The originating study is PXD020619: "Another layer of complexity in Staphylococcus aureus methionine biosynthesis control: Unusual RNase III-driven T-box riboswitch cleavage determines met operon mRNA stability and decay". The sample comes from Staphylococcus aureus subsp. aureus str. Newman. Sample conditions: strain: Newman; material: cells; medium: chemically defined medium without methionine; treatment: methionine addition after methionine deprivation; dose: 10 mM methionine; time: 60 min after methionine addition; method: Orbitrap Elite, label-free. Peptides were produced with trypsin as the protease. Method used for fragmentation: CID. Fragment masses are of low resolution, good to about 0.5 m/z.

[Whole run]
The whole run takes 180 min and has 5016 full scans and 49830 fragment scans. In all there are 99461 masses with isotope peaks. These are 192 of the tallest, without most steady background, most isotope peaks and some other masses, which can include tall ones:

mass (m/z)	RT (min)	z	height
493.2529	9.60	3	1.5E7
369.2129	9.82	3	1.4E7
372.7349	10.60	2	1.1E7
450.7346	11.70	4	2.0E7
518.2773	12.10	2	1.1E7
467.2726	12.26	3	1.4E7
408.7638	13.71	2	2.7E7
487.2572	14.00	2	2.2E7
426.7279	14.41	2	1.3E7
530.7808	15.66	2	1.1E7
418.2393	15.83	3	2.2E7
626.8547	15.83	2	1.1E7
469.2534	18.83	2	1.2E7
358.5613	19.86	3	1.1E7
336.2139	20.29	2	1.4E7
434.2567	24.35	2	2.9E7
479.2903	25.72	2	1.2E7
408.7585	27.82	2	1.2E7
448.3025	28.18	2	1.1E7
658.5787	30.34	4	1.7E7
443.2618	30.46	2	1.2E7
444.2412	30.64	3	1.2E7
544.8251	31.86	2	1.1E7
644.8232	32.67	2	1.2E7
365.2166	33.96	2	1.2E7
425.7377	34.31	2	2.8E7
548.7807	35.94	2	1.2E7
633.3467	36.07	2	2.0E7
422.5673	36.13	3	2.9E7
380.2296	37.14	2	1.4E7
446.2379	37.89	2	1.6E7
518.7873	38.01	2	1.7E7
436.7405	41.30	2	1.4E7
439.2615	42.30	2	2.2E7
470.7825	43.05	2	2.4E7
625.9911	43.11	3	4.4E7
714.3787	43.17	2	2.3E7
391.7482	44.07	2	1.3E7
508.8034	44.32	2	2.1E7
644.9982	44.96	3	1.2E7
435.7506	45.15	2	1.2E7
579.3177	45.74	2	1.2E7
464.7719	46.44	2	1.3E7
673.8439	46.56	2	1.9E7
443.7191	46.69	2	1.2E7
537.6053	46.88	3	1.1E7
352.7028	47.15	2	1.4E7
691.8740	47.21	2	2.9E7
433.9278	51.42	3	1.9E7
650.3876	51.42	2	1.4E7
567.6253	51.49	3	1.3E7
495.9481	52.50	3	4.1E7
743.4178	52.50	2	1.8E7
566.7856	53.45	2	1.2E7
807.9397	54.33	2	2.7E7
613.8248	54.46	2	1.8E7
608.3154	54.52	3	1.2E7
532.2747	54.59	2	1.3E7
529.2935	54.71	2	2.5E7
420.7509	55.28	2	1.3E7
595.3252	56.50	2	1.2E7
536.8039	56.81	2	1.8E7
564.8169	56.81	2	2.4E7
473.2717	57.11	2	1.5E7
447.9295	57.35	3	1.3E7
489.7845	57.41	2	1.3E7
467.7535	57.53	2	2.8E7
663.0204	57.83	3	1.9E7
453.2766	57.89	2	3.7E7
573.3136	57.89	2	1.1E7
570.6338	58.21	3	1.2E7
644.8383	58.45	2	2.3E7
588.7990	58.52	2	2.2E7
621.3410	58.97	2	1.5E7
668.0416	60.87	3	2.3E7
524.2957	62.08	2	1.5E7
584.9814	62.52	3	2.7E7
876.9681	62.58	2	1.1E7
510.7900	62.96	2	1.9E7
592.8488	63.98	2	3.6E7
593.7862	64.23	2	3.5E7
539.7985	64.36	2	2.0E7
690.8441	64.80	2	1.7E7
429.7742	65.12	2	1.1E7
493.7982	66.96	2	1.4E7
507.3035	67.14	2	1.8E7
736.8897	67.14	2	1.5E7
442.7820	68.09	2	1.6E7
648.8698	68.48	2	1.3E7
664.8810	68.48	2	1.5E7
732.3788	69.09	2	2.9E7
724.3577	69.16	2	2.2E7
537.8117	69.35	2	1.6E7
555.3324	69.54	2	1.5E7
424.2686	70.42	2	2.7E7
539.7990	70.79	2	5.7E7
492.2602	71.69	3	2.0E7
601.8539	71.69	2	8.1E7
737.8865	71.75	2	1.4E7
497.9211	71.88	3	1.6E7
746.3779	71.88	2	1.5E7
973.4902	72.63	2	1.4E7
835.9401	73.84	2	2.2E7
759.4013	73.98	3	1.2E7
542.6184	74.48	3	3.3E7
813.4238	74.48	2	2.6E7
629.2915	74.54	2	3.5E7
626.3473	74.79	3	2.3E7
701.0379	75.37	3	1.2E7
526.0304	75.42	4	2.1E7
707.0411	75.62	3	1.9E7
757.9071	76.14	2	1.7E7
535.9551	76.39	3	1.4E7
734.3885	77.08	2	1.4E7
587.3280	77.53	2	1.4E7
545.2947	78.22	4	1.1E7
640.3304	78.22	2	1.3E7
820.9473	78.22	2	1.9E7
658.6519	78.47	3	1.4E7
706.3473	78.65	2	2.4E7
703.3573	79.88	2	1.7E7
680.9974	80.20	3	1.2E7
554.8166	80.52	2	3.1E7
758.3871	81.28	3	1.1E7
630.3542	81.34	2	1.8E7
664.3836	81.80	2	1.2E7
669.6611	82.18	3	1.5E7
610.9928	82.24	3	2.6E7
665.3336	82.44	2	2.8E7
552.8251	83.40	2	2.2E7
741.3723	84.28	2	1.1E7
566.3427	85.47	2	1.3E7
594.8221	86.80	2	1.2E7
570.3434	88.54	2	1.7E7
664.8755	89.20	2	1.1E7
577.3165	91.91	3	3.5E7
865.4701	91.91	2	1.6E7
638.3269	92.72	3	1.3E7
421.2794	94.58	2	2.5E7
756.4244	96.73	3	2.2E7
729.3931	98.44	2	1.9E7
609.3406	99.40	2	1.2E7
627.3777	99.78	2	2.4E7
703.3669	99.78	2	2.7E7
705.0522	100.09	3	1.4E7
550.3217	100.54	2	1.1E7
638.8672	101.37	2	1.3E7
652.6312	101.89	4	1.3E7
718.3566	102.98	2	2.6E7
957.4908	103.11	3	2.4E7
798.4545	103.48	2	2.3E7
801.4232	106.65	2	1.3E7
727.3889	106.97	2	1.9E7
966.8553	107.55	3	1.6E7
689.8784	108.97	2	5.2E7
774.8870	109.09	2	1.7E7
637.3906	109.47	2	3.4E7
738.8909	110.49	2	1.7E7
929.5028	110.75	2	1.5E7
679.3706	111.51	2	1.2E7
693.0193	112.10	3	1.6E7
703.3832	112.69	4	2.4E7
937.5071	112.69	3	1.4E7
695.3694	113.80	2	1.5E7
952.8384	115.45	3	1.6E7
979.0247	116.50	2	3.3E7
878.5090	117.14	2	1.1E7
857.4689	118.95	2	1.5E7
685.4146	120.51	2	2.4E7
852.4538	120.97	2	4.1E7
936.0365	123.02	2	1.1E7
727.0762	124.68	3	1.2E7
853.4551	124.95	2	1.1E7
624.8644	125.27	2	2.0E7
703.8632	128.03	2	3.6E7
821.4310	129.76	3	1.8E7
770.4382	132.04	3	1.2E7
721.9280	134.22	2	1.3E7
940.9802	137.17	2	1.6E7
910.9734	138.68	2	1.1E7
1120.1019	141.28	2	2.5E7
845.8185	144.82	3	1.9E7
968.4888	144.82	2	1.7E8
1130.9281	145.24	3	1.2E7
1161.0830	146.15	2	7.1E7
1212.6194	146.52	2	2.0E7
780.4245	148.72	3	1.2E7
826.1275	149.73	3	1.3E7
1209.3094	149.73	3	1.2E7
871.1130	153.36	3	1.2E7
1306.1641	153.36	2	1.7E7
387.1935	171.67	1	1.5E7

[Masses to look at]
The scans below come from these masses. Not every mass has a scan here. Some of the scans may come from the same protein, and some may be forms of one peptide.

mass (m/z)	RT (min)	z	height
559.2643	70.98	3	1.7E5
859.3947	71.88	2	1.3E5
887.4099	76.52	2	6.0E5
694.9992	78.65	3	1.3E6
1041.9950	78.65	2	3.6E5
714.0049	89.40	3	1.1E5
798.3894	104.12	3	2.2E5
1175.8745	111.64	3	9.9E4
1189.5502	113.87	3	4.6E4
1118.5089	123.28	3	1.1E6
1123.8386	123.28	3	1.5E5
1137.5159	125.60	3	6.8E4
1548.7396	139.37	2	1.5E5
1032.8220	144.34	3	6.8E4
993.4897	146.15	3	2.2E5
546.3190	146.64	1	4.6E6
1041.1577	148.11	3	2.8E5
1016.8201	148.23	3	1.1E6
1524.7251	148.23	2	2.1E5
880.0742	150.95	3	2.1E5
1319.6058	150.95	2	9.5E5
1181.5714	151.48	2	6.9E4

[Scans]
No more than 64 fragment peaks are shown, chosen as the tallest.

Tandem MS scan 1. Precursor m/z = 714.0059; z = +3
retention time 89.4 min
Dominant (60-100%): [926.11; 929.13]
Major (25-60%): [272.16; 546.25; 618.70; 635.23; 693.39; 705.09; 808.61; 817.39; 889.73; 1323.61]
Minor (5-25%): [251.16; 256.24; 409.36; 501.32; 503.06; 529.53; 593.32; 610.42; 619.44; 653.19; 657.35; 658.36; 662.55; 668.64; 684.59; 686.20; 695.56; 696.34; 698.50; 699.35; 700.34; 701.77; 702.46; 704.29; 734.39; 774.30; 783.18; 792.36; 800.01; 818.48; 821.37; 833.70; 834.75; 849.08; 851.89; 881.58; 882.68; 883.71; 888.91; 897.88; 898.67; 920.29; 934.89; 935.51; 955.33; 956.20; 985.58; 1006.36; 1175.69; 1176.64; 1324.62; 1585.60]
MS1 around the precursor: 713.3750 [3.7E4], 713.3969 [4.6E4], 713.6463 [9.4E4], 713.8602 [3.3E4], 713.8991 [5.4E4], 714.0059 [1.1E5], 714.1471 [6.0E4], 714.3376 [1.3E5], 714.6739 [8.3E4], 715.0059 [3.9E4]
Assignment: [Carbamidomethyl]-LIC[Carbamidomethyl]DVYKTDGTPFEGDPR
Certainty: low
Lower-ranked matches: -
Source protein: Glutamine synthetase (glnA, P0A040), if the peptide is right
Peak assignments:
256.24  a2
272.16  y2
409.36  y7++
662.55  b11++
817.39  y7
818.48  y7 isotope
821.37  b6
849.08  y15++ or b14++
926.11  b16-H2O++
929.13  y16++
934.89  b16++
985.58  y17++
1323.61  b11
1324.62  b11 isotope

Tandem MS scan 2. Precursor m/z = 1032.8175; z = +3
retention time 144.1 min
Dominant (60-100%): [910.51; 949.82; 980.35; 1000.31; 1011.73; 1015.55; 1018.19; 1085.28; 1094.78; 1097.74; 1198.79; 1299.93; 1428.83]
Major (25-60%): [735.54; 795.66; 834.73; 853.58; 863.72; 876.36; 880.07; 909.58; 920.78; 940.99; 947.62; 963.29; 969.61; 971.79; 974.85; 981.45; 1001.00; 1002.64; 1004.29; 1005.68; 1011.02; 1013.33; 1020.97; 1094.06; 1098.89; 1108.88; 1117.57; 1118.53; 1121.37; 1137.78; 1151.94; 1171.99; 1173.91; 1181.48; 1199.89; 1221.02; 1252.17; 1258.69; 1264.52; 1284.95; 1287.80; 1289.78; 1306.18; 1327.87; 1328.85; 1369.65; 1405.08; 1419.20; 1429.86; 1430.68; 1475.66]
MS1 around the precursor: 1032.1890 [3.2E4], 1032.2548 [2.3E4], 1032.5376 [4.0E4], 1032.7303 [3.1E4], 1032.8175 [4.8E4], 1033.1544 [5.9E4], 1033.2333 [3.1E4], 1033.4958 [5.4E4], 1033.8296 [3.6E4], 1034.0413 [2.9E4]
Assignment: GKEN[Deamidated]AFFDPNTEM[Oxidation]GLTETAYQFTAGVLK
Certainty: low
Lower-ranked matches: GKENAFFDPN[Deamidated]TEM[Oxidation]GLTETAYQFTAGVLK [very low]; GKEN[Deamidated]AFFDP[Oxidation]NTEMGLTETAYQFTAGVLK [very low]
Positional isomers that this scan does not fully resolve.
Source protein: Glutamine synthetase (glnA, P0A040), if the peptide is right
Peak assignments, assuming the first:
735.54  y7
863.72  y8
910.51  b8
1094.06  y20++
1097.74  y10
1098.89  y10 isotope
1117.57  b20++
1151.94  y21++
1198.79  y11
1199.89  y11 isotope
1327.87  y12
1328.85  y12 isotope
1369.65  b25++
1419.20  b26++
1428.83  y13
1429.86  y13 isotope
1475.66  b27++

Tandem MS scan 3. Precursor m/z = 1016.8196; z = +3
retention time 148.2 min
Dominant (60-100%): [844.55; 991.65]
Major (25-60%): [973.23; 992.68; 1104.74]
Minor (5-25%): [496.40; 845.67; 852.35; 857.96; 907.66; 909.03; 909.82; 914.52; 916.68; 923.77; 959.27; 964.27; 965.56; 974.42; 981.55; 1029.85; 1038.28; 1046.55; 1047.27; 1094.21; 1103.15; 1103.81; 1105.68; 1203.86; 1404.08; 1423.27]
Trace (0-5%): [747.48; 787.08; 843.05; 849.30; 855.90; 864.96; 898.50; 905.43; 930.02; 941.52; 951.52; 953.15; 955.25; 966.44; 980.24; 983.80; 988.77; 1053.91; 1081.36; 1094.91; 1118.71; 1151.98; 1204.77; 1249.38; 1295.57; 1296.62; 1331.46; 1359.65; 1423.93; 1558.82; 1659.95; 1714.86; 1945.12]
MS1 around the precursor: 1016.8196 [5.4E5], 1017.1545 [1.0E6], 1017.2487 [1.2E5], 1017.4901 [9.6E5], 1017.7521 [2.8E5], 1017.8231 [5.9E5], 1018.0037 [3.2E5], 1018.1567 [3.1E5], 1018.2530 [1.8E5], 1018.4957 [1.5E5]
Assignment: IEESDMYLHPDLDTWVIFPWTAGQGK
Certainty: high
Lower-ranked matches: -
Source protein: Glutamine synthetase (glnA, P0A040)
Peak assignments:
496.40  y9++
747.48  y7
844.55  y8
845.67  y8 isotope
923.77  b15++
964.27  b16-H2O++
973.23  b16++
981.55  b8
991.65  y9
992.68  y9 isotope
1029.85  b17++
1094.21  b18-H2O++
1103.15  b18++
1104.74  y10
1105.68  y10 isotope
1118.71  b9
1151.98  b19++
1203.86  y11
1204.77  y11 isotope
1404.08  y24++
1423.27  b24++
1558.82  b13
1659.95  b14
1945.12  b16

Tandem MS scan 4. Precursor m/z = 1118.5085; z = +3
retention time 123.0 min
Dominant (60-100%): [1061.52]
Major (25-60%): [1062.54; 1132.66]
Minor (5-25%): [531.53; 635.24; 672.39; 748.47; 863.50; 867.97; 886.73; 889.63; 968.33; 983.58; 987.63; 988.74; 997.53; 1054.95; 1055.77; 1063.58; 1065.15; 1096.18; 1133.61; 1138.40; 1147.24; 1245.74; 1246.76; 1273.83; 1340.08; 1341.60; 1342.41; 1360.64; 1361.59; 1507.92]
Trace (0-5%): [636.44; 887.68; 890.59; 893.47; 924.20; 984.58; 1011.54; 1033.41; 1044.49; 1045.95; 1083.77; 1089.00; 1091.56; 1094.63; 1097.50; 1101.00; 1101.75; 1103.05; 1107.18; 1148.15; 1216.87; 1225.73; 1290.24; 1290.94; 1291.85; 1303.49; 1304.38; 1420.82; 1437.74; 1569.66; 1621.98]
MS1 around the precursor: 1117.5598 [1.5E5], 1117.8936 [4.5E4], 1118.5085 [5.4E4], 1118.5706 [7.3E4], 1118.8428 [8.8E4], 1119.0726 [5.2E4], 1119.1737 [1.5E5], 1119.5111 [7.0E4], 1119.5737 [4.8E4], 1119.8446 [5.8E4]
Assignment: LDEKGEPTLELNDDGGYFDLAPTDLGENC[Carbamidomethyl]R
Certainty: high
Lower-ranked matches: -
Source protein: Glutamine synthetase (glnA, P0A040)
Peak assignments:
635.24  y5
636.44  y5 isotope
672.39  b6
748.47  y6
863.50  y7
924.20  b17++
983.58  b9
984.58  b9 isotope
997.53  b18++
1044.49  y9-NH3
1061.52  y9
1062.54  y9 isotope
1065.15  y19++
1094.63  b10-H2O
1132.66  y10
1133.61  y10 isotope
1147.24  b21++
1225.73  b11
1245.74  y11
1246.76  y11 isotope
1341.60  y24++
1360.64  y12
1361.59  y12 isotope
1437.74  b13-NH3
1507.92  y13
1569.66  b14

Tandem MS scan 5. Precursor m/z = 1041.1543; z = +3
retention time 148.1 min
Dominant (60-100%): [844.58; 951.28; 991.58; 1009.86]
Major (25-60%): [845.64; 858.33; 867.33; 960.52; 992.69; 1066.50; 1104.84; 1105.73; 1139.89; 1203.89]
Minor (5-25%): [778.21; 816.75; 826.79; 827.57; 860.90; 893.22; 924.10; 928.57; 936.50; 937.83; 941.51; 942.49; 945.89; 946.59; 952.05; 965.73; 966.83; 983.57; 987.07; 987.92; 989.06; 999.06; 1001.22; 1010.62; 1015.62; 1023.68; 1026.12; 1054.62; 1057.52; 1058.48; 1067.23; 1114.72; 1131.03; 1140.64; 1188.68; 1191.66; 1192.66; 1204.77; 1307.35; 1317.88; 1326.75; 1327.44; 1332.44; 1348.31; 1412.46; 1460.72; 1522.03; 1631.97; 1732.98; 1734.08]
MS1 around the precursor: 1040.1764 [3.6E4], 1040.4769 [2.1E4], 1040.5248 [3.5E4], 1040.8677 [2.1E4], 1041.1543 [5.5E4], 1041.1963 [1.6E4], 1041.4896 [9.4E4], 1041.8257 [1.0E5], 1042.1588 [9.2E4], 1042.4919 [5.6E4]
Assignment: [Carbamidomethyl]-IEESDM[Oxidation]YLHPDLDTWVIFPWTAGQGK
Certainty: very low
Lower-ranked matches: -
Source protein: Glutamine synthetase (glnA, P0A040), if the peptide is right
Peak assignments:
816.75  b13++
827.57  y8-NH3
844.58  y8
845.64  y8 isotope
858.33  b14-H2O++
867.33  b14++
941.51  b7
951.28  b15-H2O++
991.58  y9
992.69  y9 isotope
1009.86  b16++
1054.62  b8
1104.84  y10
1105.73  y10 isotope
1139.89  b18++
1191.66  b9
1192.66  b9 isotope
1203.89  y11
1204.77  y11 isotope
1631.97  b13
1732.98  b14
1734.08  b14 isotope

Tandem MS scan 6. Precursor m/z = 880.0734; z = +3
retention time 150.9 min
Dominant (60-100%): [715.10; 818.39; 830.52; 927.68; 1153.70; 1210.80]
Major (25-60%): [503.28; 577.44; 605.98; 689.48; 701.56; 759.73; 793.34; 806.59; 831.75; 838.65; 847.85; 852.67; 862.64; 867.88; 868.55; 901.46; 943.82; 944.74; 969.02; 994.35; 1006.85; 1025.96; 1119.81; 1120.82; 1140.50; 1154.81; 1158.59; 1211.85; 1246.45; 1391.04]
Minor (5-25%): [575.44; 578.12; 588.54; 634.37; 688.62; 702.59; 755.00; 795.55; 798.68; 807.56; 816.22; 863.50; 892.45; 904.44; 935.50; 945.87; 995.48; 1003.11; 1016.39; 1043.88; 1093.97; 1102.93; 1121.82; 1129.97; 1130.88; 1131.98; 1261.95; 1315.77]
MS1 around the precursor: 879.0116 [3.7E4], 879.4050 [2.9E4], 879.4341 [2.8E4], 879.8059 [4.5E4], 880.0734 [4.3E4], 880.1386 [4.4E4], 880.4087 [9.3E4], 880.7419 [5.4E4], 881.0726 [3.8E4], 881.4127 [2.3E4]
Assignment: EM[Oxidation]EDLGFTDFNLGPEPEFFLFK
Certainty: high
Lower-ranked matches: -
Source protein: Glutamine synthetase (glnA, P0A040)
Peak assignments:
503.28  b4-H2O
577.44  y9++
605.98  y10++
634.37  b5
701.56  y5
702.59  y5 isotope
715.10  b12++
793.34  y13++
830.52  y6
927.68  y7
1003.11  y17++
1153.70  y9
1154.81  y9 isotope
1210.80  y10
1211.85  y10 isotope
1315.77  b11

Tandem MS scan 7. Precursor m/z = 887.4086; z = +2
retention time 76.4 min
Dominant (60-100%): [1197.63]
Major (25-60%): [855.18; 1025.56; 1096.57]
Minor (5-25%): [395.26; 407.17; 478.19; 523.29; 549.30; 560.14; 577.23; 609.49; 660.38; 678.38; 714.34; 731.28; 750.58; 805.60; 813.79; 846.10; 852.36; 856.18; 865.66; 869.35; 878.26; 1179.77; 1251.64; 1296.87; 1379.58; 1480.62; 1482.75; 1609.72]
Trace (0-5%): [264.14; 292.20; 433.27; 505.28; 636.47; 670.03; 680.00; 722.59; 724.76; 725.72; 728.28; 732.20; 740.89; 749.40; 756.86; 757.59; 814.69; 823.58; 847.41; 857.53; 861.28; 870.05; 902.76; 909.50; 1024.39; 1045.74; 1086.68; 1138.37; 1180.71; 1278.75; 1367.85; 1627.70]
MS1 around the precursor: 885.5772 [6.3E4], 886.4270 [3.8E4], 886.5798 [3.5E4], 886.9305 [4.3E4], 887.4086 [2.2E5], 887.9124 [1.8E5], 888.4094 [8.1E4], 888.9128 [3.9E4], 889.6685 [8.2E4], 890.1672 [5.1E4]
Assignment: [Carbamidomethyl]-YADAVTAC[Carbamidomethyl]DNIQTFK
Certainty: moderate
Lower-ranked matches: -
Source protein: Glutamine synthetase (glnA, P0A040), if the peptide is right
Peak assignments:
264.14  a2
292.20  b2
395.26  y3
407.17  b3
433.27  y7++
478.19  b4
505.28  y4-H2O
523.29  y4
549.30  a5
577.23  b5
636.47  y5
660.38  b6-H2O
678.38  b6
731.28  b7-H2O
732.20  b7-H2O isotope
749.40  b7
750.58  y6
847.41  y7-H2O
865.66  y7
878.26  parent-H2O++
909.50  b8
1024.39  b9
1025.56  y8
1096.57  y9
1138.37  b10
1197.63  y10
1251.64  b11
1278.75  y11-H2O
1296.87  y11
1367.85  y12
1379.58  b12
1480.62  b13
1482.75  y13
1609.72  b14-H2O
1627.70  b14

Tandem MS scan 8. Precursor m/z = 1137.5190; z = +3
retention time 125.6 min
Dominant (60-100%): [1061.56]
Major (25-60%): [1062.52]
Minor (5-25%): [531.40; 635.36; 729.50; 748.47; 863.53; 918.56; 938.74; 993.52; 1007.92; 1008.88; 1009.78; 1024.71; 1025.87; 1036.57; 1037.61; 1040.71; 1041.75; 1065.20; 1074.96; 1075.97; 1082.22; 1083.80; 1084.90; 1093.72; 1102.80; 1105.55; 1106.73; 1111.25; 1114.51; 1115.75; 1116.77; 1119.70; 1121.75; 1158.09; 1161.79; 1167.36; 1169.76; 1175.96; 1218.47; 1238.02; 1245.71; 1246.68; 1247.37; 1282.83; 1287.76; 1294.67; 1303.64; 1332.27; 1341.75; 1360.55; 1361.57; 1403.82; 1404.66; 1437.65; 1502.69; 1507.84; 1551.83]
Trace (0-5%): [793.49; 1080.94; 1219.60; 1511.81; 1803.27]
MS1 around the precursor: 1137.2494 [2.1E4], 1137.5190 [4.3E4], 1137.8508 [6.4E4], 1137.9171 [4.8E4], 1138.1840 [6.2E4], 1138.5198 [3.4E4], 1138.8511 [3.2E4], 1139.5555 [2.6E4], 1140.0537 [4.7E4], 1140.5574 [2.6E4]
Assignment: [Carbamidomethyl]-LDEKGEPTLELNDDGGYFDLAPTDLGENC[Carbamidomethyl]R
Certainty: very low
Lower-ranked matches: LDEK[Carbamidomethyl]GEPTLELNDDGGYFDLAPTDLGENC[Carbamidomethyl]R [very low]
Positional isomers that this scan does not fully resolve.
Source protein: Glutamine synthetase (glnA, P0A040), if the peptide is right
Peak assignments, assuming the first:
531.40  y9++
635.36  y5
729.50  b6
748.47  y6
863.53  y7
1007.92  y18++
1025.87  b18++
1040.71  b9
1041.75  b9 isotope
1061.56  y9
1062.52  y9 isotope
1065.20  y19++
1083.80  b19++
1121.75  y20++
1169.76  b10
1175.96  b21++
1245.71  y11
1282.83  b11
1332.27  b24++
1341.75  y24++
1507.84  y13
1511.81  b13

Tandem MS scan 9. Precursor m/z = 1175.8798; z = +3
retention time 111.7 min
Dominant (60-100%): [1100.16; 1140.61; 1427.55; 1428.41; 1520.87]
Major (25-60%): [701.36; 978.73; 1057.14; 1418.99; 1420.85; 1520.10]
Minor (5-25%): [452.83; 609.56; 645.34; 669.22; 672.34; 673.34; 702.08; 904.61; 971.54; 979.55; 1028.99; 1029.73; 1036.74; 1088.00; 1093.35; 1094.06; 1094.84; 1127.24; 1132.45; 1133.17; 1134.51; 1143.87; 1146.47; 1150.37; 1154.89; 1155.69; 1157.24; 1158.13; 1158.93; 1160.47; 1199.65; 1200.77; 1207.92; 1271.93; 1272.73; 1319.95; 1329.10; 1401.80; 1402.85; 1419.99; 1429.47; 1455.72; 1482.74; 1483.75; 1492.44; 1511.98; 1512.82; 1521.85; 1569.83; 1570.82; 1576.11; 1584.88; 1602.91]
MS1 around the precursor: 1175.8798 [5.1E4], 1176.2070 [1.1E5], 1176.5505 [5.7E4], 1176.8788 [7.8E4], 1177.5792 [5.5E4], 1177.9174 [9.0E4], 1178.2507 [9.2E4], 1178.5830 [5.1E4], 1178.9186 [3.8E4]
Assignment: no peptide assigned

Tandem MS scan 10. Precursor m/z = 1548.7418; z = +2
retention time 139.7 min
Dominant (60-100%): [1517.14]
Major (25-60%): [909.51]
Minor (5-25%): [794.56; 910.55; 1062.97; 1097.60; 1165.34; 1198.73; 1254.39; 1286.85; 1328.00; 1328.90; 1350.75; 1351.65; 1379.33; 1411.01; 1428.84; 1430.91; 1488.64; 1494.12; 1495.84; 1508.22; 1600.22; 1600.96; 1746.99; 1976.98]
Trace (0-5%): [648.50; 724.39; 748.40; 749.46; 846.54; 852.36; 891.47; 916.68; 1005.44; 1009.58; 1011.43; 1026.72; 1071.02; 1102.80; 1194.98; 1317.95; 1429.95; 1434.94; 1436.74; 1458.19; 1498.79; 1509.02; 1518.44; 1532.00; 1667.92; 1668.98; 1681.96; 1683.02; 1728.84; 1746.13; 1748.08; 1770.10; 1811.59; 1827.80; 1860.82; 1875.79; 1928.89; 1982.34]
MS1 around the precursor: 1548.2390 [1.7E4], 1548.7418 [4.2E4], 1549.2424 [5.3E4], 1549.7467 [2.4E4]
Assignment: GKENAFFDPNTEM[Oxidation]GLTETAYQFTAGVLK as its M+1 isotope
Certainty: high
Lower-ranked matches: -
Source protein: Glutamine synthetase (glnA, P0A040)
Peak assignments:
794.56  b7
846.54  y8-NH3
891.47  b8-H2O
909.51  b8
910.55  b8 isotope
1009.58  y9-NH3
1026.72  y9
1097.60  y10
1198.73  y11
1350.75  b12
1351.65  b12 isotope
1428.84  y13
1429.95  y13 isotope
1667.92  b15
1668.98  b15 isotope
1746.13  y16

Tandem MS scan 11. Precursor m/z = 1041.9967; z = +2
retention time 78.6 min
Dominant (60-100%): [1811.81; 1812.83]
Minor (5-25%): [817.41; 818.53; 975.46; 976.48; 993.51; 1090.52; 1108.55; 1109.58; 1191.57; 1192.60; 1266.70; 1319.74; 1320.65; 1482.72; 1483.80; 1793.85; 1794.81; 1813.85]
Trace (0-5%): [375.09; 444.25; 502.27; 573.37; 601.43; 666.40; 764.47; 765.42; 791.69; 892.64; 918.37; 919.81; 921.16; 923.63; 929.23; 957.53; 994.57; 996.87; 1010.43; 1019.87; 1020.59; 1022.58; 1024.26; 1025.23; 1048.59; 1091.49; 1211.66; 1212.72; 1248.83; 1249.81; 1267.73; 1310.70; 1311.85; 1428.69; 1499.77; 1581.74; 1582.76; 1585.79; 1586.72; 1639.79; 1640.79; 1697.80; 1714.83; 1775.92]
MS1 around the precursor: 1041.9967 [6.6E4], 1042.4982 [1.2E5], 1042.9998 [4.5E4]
Assignment: LIC[Carbamidomethyl]DVYKTDGTPFEGDPR
Certainty: very high
Lower-ranked matches: -
Source protein: Glutamine synthetase (glnA, P0A040)
Peak assignments:
444.25  y4
502.27  b4
601.43  b5
764.47  b6
765.42  b6 isotope
791.69  y14++
817.41  y7
818.53  y7 isotope
918.37  y8
929.23  y16++
957.53  y9-H2O
975.46  y9
993.51  b8
994.57  b8 isotope
1108.55  b9
1109.58  b9 isotope
1191.57  y11
1192.60  y11 isotope
1266.70  b11
1267.73  b11 isotope
1319.74  y12
1320.65  y12 isotope
1482.72  y13
1483.80  y13 isotope
1581.74  y14
1582.76  y14 isotope
1639.79  b14
1640.79  b14 isotope
1793.85  b16-H2O
1811.81  b16
1812.83  b16 isotope

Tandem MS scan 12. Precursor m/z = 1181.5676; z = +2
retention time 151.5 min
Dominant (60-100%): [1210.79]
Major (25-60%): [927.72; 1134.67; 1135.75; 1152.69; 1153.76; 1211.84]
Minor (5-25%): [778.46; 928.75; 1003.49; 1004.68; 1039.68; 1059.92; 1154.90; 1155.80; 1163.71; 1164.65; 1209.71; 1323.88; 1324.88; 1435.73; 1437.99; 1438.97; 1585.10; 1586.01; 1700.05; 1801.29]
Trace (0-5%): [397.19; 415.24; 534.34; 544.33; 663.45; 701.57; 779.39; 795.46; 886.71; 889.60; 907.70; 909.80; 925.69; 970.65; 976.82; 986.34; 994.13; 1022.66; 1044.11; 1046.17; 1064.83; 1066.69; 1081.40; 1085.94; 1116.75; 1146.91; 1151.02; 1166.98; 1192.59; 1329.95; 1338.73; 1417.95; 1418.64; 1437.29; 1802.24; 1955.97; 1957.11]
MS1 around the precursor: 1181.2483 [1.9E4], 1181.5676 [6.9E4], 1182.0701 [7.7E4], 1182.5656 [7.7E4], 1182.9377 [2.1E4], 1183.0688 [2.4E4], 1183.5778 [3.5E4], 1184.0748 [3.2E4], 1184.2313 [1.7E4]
Relative to scan 6, this peptide measures about 276.08 Da lighter. Recurring here: scan 6's y5, y7, y9, y10 and y17++.
Assignment: EDLGFTDFNLGPEPEFFLFK
Certainty: very high
Lower-ranked matches: -
Source protein: Glutamine synthetase (glnA, P0A040)
Peak assignments:
397.19  b4-H2O
415.24  b4
534.34  a5
544.33  b5-H2O
663.45  b6
701.57  y5
778.46  b7
779.39  b7 isotope
907.70  b8-H2O
925.69  b8
927.72  y7
928.75  y7 isotope
1003.49  y17++
1022.66  b9-NH3
1059.92  y18++
1134.67  b10-H2O
1135.75  y9-H2O or b10-NH3
1152.69  b10
1153.76  y9
1154.90  y9 isotope
1192.59  b11-NH3
1209.71  b11
1210.79  y10
1211.84  y10 isotope
1323.88  y11
1324.88  y11 isotope
1435.73  b13
1437.99  y12
1438.97  y12 isotope
1585.10  y13
1586.01  y13 isotope
1700.05  y14
1955.97  b17
1957.11  b17 isotope

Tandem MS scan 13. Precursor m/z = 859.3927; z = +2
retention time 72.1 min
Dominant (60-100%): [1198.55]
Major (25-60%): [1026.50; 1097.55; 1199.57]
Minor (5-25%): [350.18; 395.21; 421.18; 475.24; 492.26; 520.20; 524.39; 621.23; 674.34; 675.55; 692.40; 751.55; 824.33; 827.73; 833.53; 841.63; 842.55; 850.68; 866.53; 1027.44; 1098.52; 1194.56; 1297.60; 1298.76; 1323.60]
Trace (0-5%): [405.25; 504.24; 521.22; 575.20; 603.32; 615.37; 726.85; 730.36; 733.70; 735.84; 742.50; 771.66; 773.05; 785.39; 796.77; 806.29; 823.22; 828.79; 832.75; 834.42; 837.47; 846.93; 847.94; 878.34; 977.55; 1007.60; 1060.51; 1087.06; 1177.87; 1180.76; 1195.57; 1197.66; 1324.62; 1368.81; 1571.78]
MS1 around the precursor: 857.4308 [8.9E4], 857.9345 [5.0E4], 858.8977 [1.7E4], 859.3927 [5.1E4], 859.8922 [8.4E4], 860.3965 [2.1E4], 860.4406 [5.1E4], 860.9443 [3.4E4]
Assignment: YADAVTAC[Carbamidomethyl]DNIQ[Deamidated]TFK
Certainty: high
Lower-ranked matches: YADAVTAC[Carbamidomethyl]DN[Deamidated]IQTFK [very low]
Positional isomers that this scan does not fully resolve.
Source protein: Glutamine synthetase (glnA, P0A040)
Peak assignments, assuming the first:
350.18  b3
395.21  y3
421.18  b4
492.26  a5
520.20  b5
521.22  b5 isotope
524.39  y4
603.32  b6-H2O
621.23  b6
674.34  b7-H2O
692.40  b7
742.50  y13++
751.55  y6
850.68  parent-H2O++
866.53  y7
1026.50  y8
1027.44  y8 isotope
1097.55  y9
1098.52  y9 isotope
1194.56  b11
1195.57  b11 isotope
1198.55  y10
1199.57  y10 isotope
1297.60  y11
1298.76  y11 isotope
1323.60  b12
1324.62  b12 isotope
1368.81  y12
1571.78  b14

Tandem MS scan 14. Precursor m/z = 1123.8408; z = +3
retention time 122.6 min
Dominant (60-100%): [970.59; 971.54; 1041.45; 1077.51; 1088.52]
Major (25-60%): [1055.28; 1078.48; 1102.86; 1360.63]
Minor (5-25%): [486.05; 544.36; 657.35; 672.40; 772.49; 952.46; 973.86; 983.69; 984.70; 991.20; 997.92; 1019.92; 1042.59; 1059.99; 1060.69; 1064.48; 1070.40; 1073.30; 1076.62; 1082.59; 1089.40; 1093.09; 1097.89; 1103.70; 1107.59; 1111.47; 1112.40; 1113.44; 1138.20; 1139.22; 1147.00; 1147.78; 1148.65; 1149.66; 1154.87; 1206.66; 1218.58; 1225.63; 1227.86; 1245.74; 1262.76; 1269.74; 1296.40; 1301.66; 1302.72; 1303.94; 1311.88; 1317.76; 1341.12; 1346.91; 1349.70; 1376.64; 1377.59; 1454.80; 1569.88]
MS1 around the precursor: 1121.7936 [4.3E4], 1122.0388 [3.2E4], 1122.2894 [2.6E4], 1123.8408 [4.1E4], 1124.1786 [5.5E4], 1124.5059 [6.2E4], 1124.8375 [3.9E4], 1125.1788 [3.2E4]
Assignment: LDEKGEPTLELNDDGGYFDLAP[Oxidation]TDLGENC[Carbamidomethyl]R
Certainty: very low
Lower-ranked matches: -
Source protein: Glutamine synthetase (glnA, P0A040), if the peptide is right
Peak assignments:
672.40  b6
983.69  b9
984.70  b9 isotope
997.92  b18++
1055.28  b19++
1073.30  y19++
1077.51  y9
1078.48  y9 isotope
1102.86  b20-H2O++
1111.47  b20++
1112.40  b10
1113.44  b10 isotope
1138.20  b21-H2O++
1147.00  b21++
1148.65  y10
1149.66  y10 isotope
1225.63  b11
1302.72  b24-H2O++
1311.88  b24++
1349.70  y24++
1376.64  y12
1454.80  b13
1569.88  b14

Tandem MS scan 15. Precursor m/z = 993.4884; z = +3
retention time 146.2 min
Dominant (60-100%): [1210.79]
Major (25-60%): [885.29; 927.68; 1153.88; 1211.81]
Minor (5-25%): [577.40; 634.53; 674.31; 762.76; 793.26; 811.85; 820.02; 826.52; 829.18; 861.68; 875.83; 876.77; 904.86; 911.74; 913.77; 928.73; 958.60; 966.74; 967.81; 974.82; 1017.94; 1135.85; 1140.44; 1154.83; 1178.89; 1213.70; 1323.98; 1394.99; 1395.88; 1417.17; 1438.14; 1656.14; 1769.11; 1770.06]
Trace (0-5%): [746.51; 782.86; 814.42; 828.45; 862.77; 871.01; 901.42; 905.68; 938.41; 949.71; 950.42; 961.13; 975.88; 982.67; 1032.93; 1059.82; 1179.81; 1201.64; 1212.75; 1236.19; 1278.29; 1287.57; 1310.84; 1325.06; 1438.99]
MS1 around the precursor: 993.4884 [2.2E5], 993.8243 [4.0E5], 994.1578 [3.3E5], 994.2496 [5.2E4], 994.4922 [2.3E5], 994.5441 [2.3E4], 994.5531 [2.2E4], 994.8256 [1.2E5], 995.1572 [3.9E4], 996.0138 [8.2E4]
Against scan 6, the neutral mass is about 340.24 Da heavier. Recurring here: that scan's y7, y9, y9++, y10 and y13++. Moved by the same mass, divided by the ion's charge: that scan's b11 to 1656.14 (b14 here), b12++ to 885.29 (b15++ here).
Assignment: VLKEM[Oxidation]EDLGFTDFNLGPEPEFFLFK
Certainty: very high
Lower-ranked matches: -
Source protein: Glutamine synthetase (glnA, P0A040)
Peak assignments:
577.40  y9++
746.51  b6
762.76  b13-H2O++
793.26  y13++
861.68  b7
885.29  b15++
901.42  y15++
904.86  b16-H2O++
913.77  b16++
927.68  y7
928.73  y7 isotope
974.82  b8 or y16++
1059.82  y18++
1135.85  y9-H2O
1153.88  y9
1154.83  y9 isotope
1178.89  b10
1179.81  b10 isotope
1210.79  y10
1211.81  y10 isotope
1323.98  y11
1325.06  y11 isotope
1394.99  b12
1417.17  b24++
1438.14  y12
1438.99  y12 isotope
1656.14  b14
1769.11  b15
1770.06  b15 isotope

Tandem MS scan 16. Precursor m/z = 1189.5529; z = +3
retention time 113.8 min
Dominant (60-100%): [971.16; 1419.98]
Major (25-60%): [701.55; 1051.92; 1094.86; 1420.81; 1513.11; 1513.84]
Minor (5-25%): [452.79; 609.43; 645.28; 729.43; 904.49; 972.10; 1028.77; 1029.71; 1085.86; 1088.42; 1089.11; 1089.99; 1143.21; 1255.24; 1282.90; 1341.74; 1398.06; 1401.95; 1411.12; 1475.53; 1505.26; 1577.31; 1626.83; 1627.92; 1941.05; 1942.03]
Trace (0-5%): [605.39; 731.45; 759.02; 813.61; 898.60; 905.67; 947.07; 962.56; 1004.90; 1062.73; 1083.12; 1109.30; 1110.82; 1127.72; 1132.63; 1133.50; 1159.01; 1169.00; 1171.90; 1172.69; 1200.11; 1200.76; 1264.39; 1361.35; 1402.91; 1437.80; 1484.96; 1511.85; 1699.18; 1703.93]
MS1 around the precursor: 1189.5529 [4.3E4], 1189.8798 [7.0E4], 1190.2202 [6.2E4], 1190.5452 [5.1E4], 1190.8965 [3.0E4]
Assignment: [Carbamidomethyl]-LDEKGEPTLELNDDGGYFDLAPTDLGENC[Carbamidomethyl]RR
Certainty: very low
Lower-ranked matches: -
Source protein: Glutamine synthetase (glnA, P0A040), if the peptide is right
Peak assignments:
452.79  y7++
605.39  y4
609.43  y10++
645.28  y11++
701.55  y12++
729.43  b6
759.02  y13++
904.49  y7
905.67  y7 isotope
971.16  y17++
1028.77  y18++
1051.92  y28+++
1094.86  y29+++
1143.21  y20++
1255.24  y22-H2O++
1264.39  y22++
1282.90  b11
1401.95  y12
1402.91  y12 isotope
1419.98  y25++
1511.85  b13
1513.11  y27++
1626.83  b14
1627.92  b14 isotope
1699.18  y30++
1941.05  y17
1942.03  y17 isotope

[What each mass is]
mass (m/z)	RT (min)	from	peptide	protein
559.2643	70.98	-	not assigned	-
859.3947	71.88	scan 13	YADAVTAC[Carbamidomethyl]DNIQ[Deamidated]TFK (site uncertain)	glnA
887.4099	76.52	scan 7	[Carbamidomethyl]-YADAVTAC[Carbamidomethyl]DNIQTFK (uncertain)	glnA, if the peptide is right
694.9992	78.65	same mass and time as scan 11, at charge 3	LIC[Carbamidomethyl]DVYKTDGTPFEGDPR	glnA
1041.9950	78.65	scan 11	LIC[Carbamidomethyl]DVYKTDGTPFEGDPR	glnA
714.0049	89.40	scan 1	[Carbamidomethyl]-LIC[Carbamidomethyl]DVYKTDGTPFEGDPR (only a guess)	glnA, if the peptide is right
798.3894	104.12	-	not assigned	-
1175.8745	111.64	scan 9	not assigned	-
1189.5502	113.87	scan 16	[Carbamidomethyl]-LDEKGEPTLELNDDGGYFDLAPTDLGENC[Carbamidomethyl]RR (only a guess)	glnA, if the peptide is right
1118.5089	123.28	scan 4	LDEKGEPTLELNDDGGYFDLAPTDLGENC[Carbamidomethyl]R	glnA
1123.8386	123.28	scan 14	LDEKGEPTLELNDDGGYFDLAP[Oxidation]TDLGENC[Carbamidomethyl]R (only a guess)	glnA, if the peptide is right
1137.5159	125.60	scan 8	[Carbamidomethyl]-LDEKGEPTLELNDDGGYFDLAPTDLGENC[Carbamidomethyl]R (only a guess)	glnA, if the peptide is right
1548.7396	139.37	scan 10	GKENAFFDPNTEM[Oxidation]GLTETAYQFTAGVLK as its M+1 isotope	glnA
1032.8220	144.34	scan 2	GKEN[Deamidated]AFFDPNTEM[Oxidation]GLTETAYQFTAGVLK (only a guess)	glnA, if the peptide is right
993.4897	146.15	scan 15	VLKEM[Oxidation]EDLGFTDFNLGPEPEFFLFK	glnA
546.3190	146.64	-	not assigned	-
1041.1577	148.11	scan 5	[Carbamidomethyl]-IEESDM[Oxidation]YLHPDLDTWVIFPWTAGQGK (only a guess)	glnA, if the peptide is right
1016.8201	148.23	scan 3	IEESDMYLHPDLDTWVIFPWTAGQGK	glnA
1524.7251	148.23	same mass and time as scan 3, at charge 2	IEESDMYLHPDLDTWVIFPWTAGQGK	glnA
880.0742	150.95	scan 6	EM[Oxidation]EDLGFTDFNLGPEPEFFLFK	glnA
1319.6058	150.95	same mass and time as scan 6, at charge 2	EM[Oxidation]EDLGFTDFNLGPEPEFFLFK	glnA
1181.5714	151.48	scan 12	EDLGFTDFNLGPEPEFFLFK	glnA

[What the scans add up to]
- Scans 3, 4, 6, 10, 11, 12, 13 and 15: 8 peptides of Glutamine synthetase (glnA, P0A040). These scans cover residues 65-90, 94-111, 117-171, 203-217 and 255-282 of its 446 residues. Scans 1, 2, 5, 7, 8, 14 and 16 may belong here too.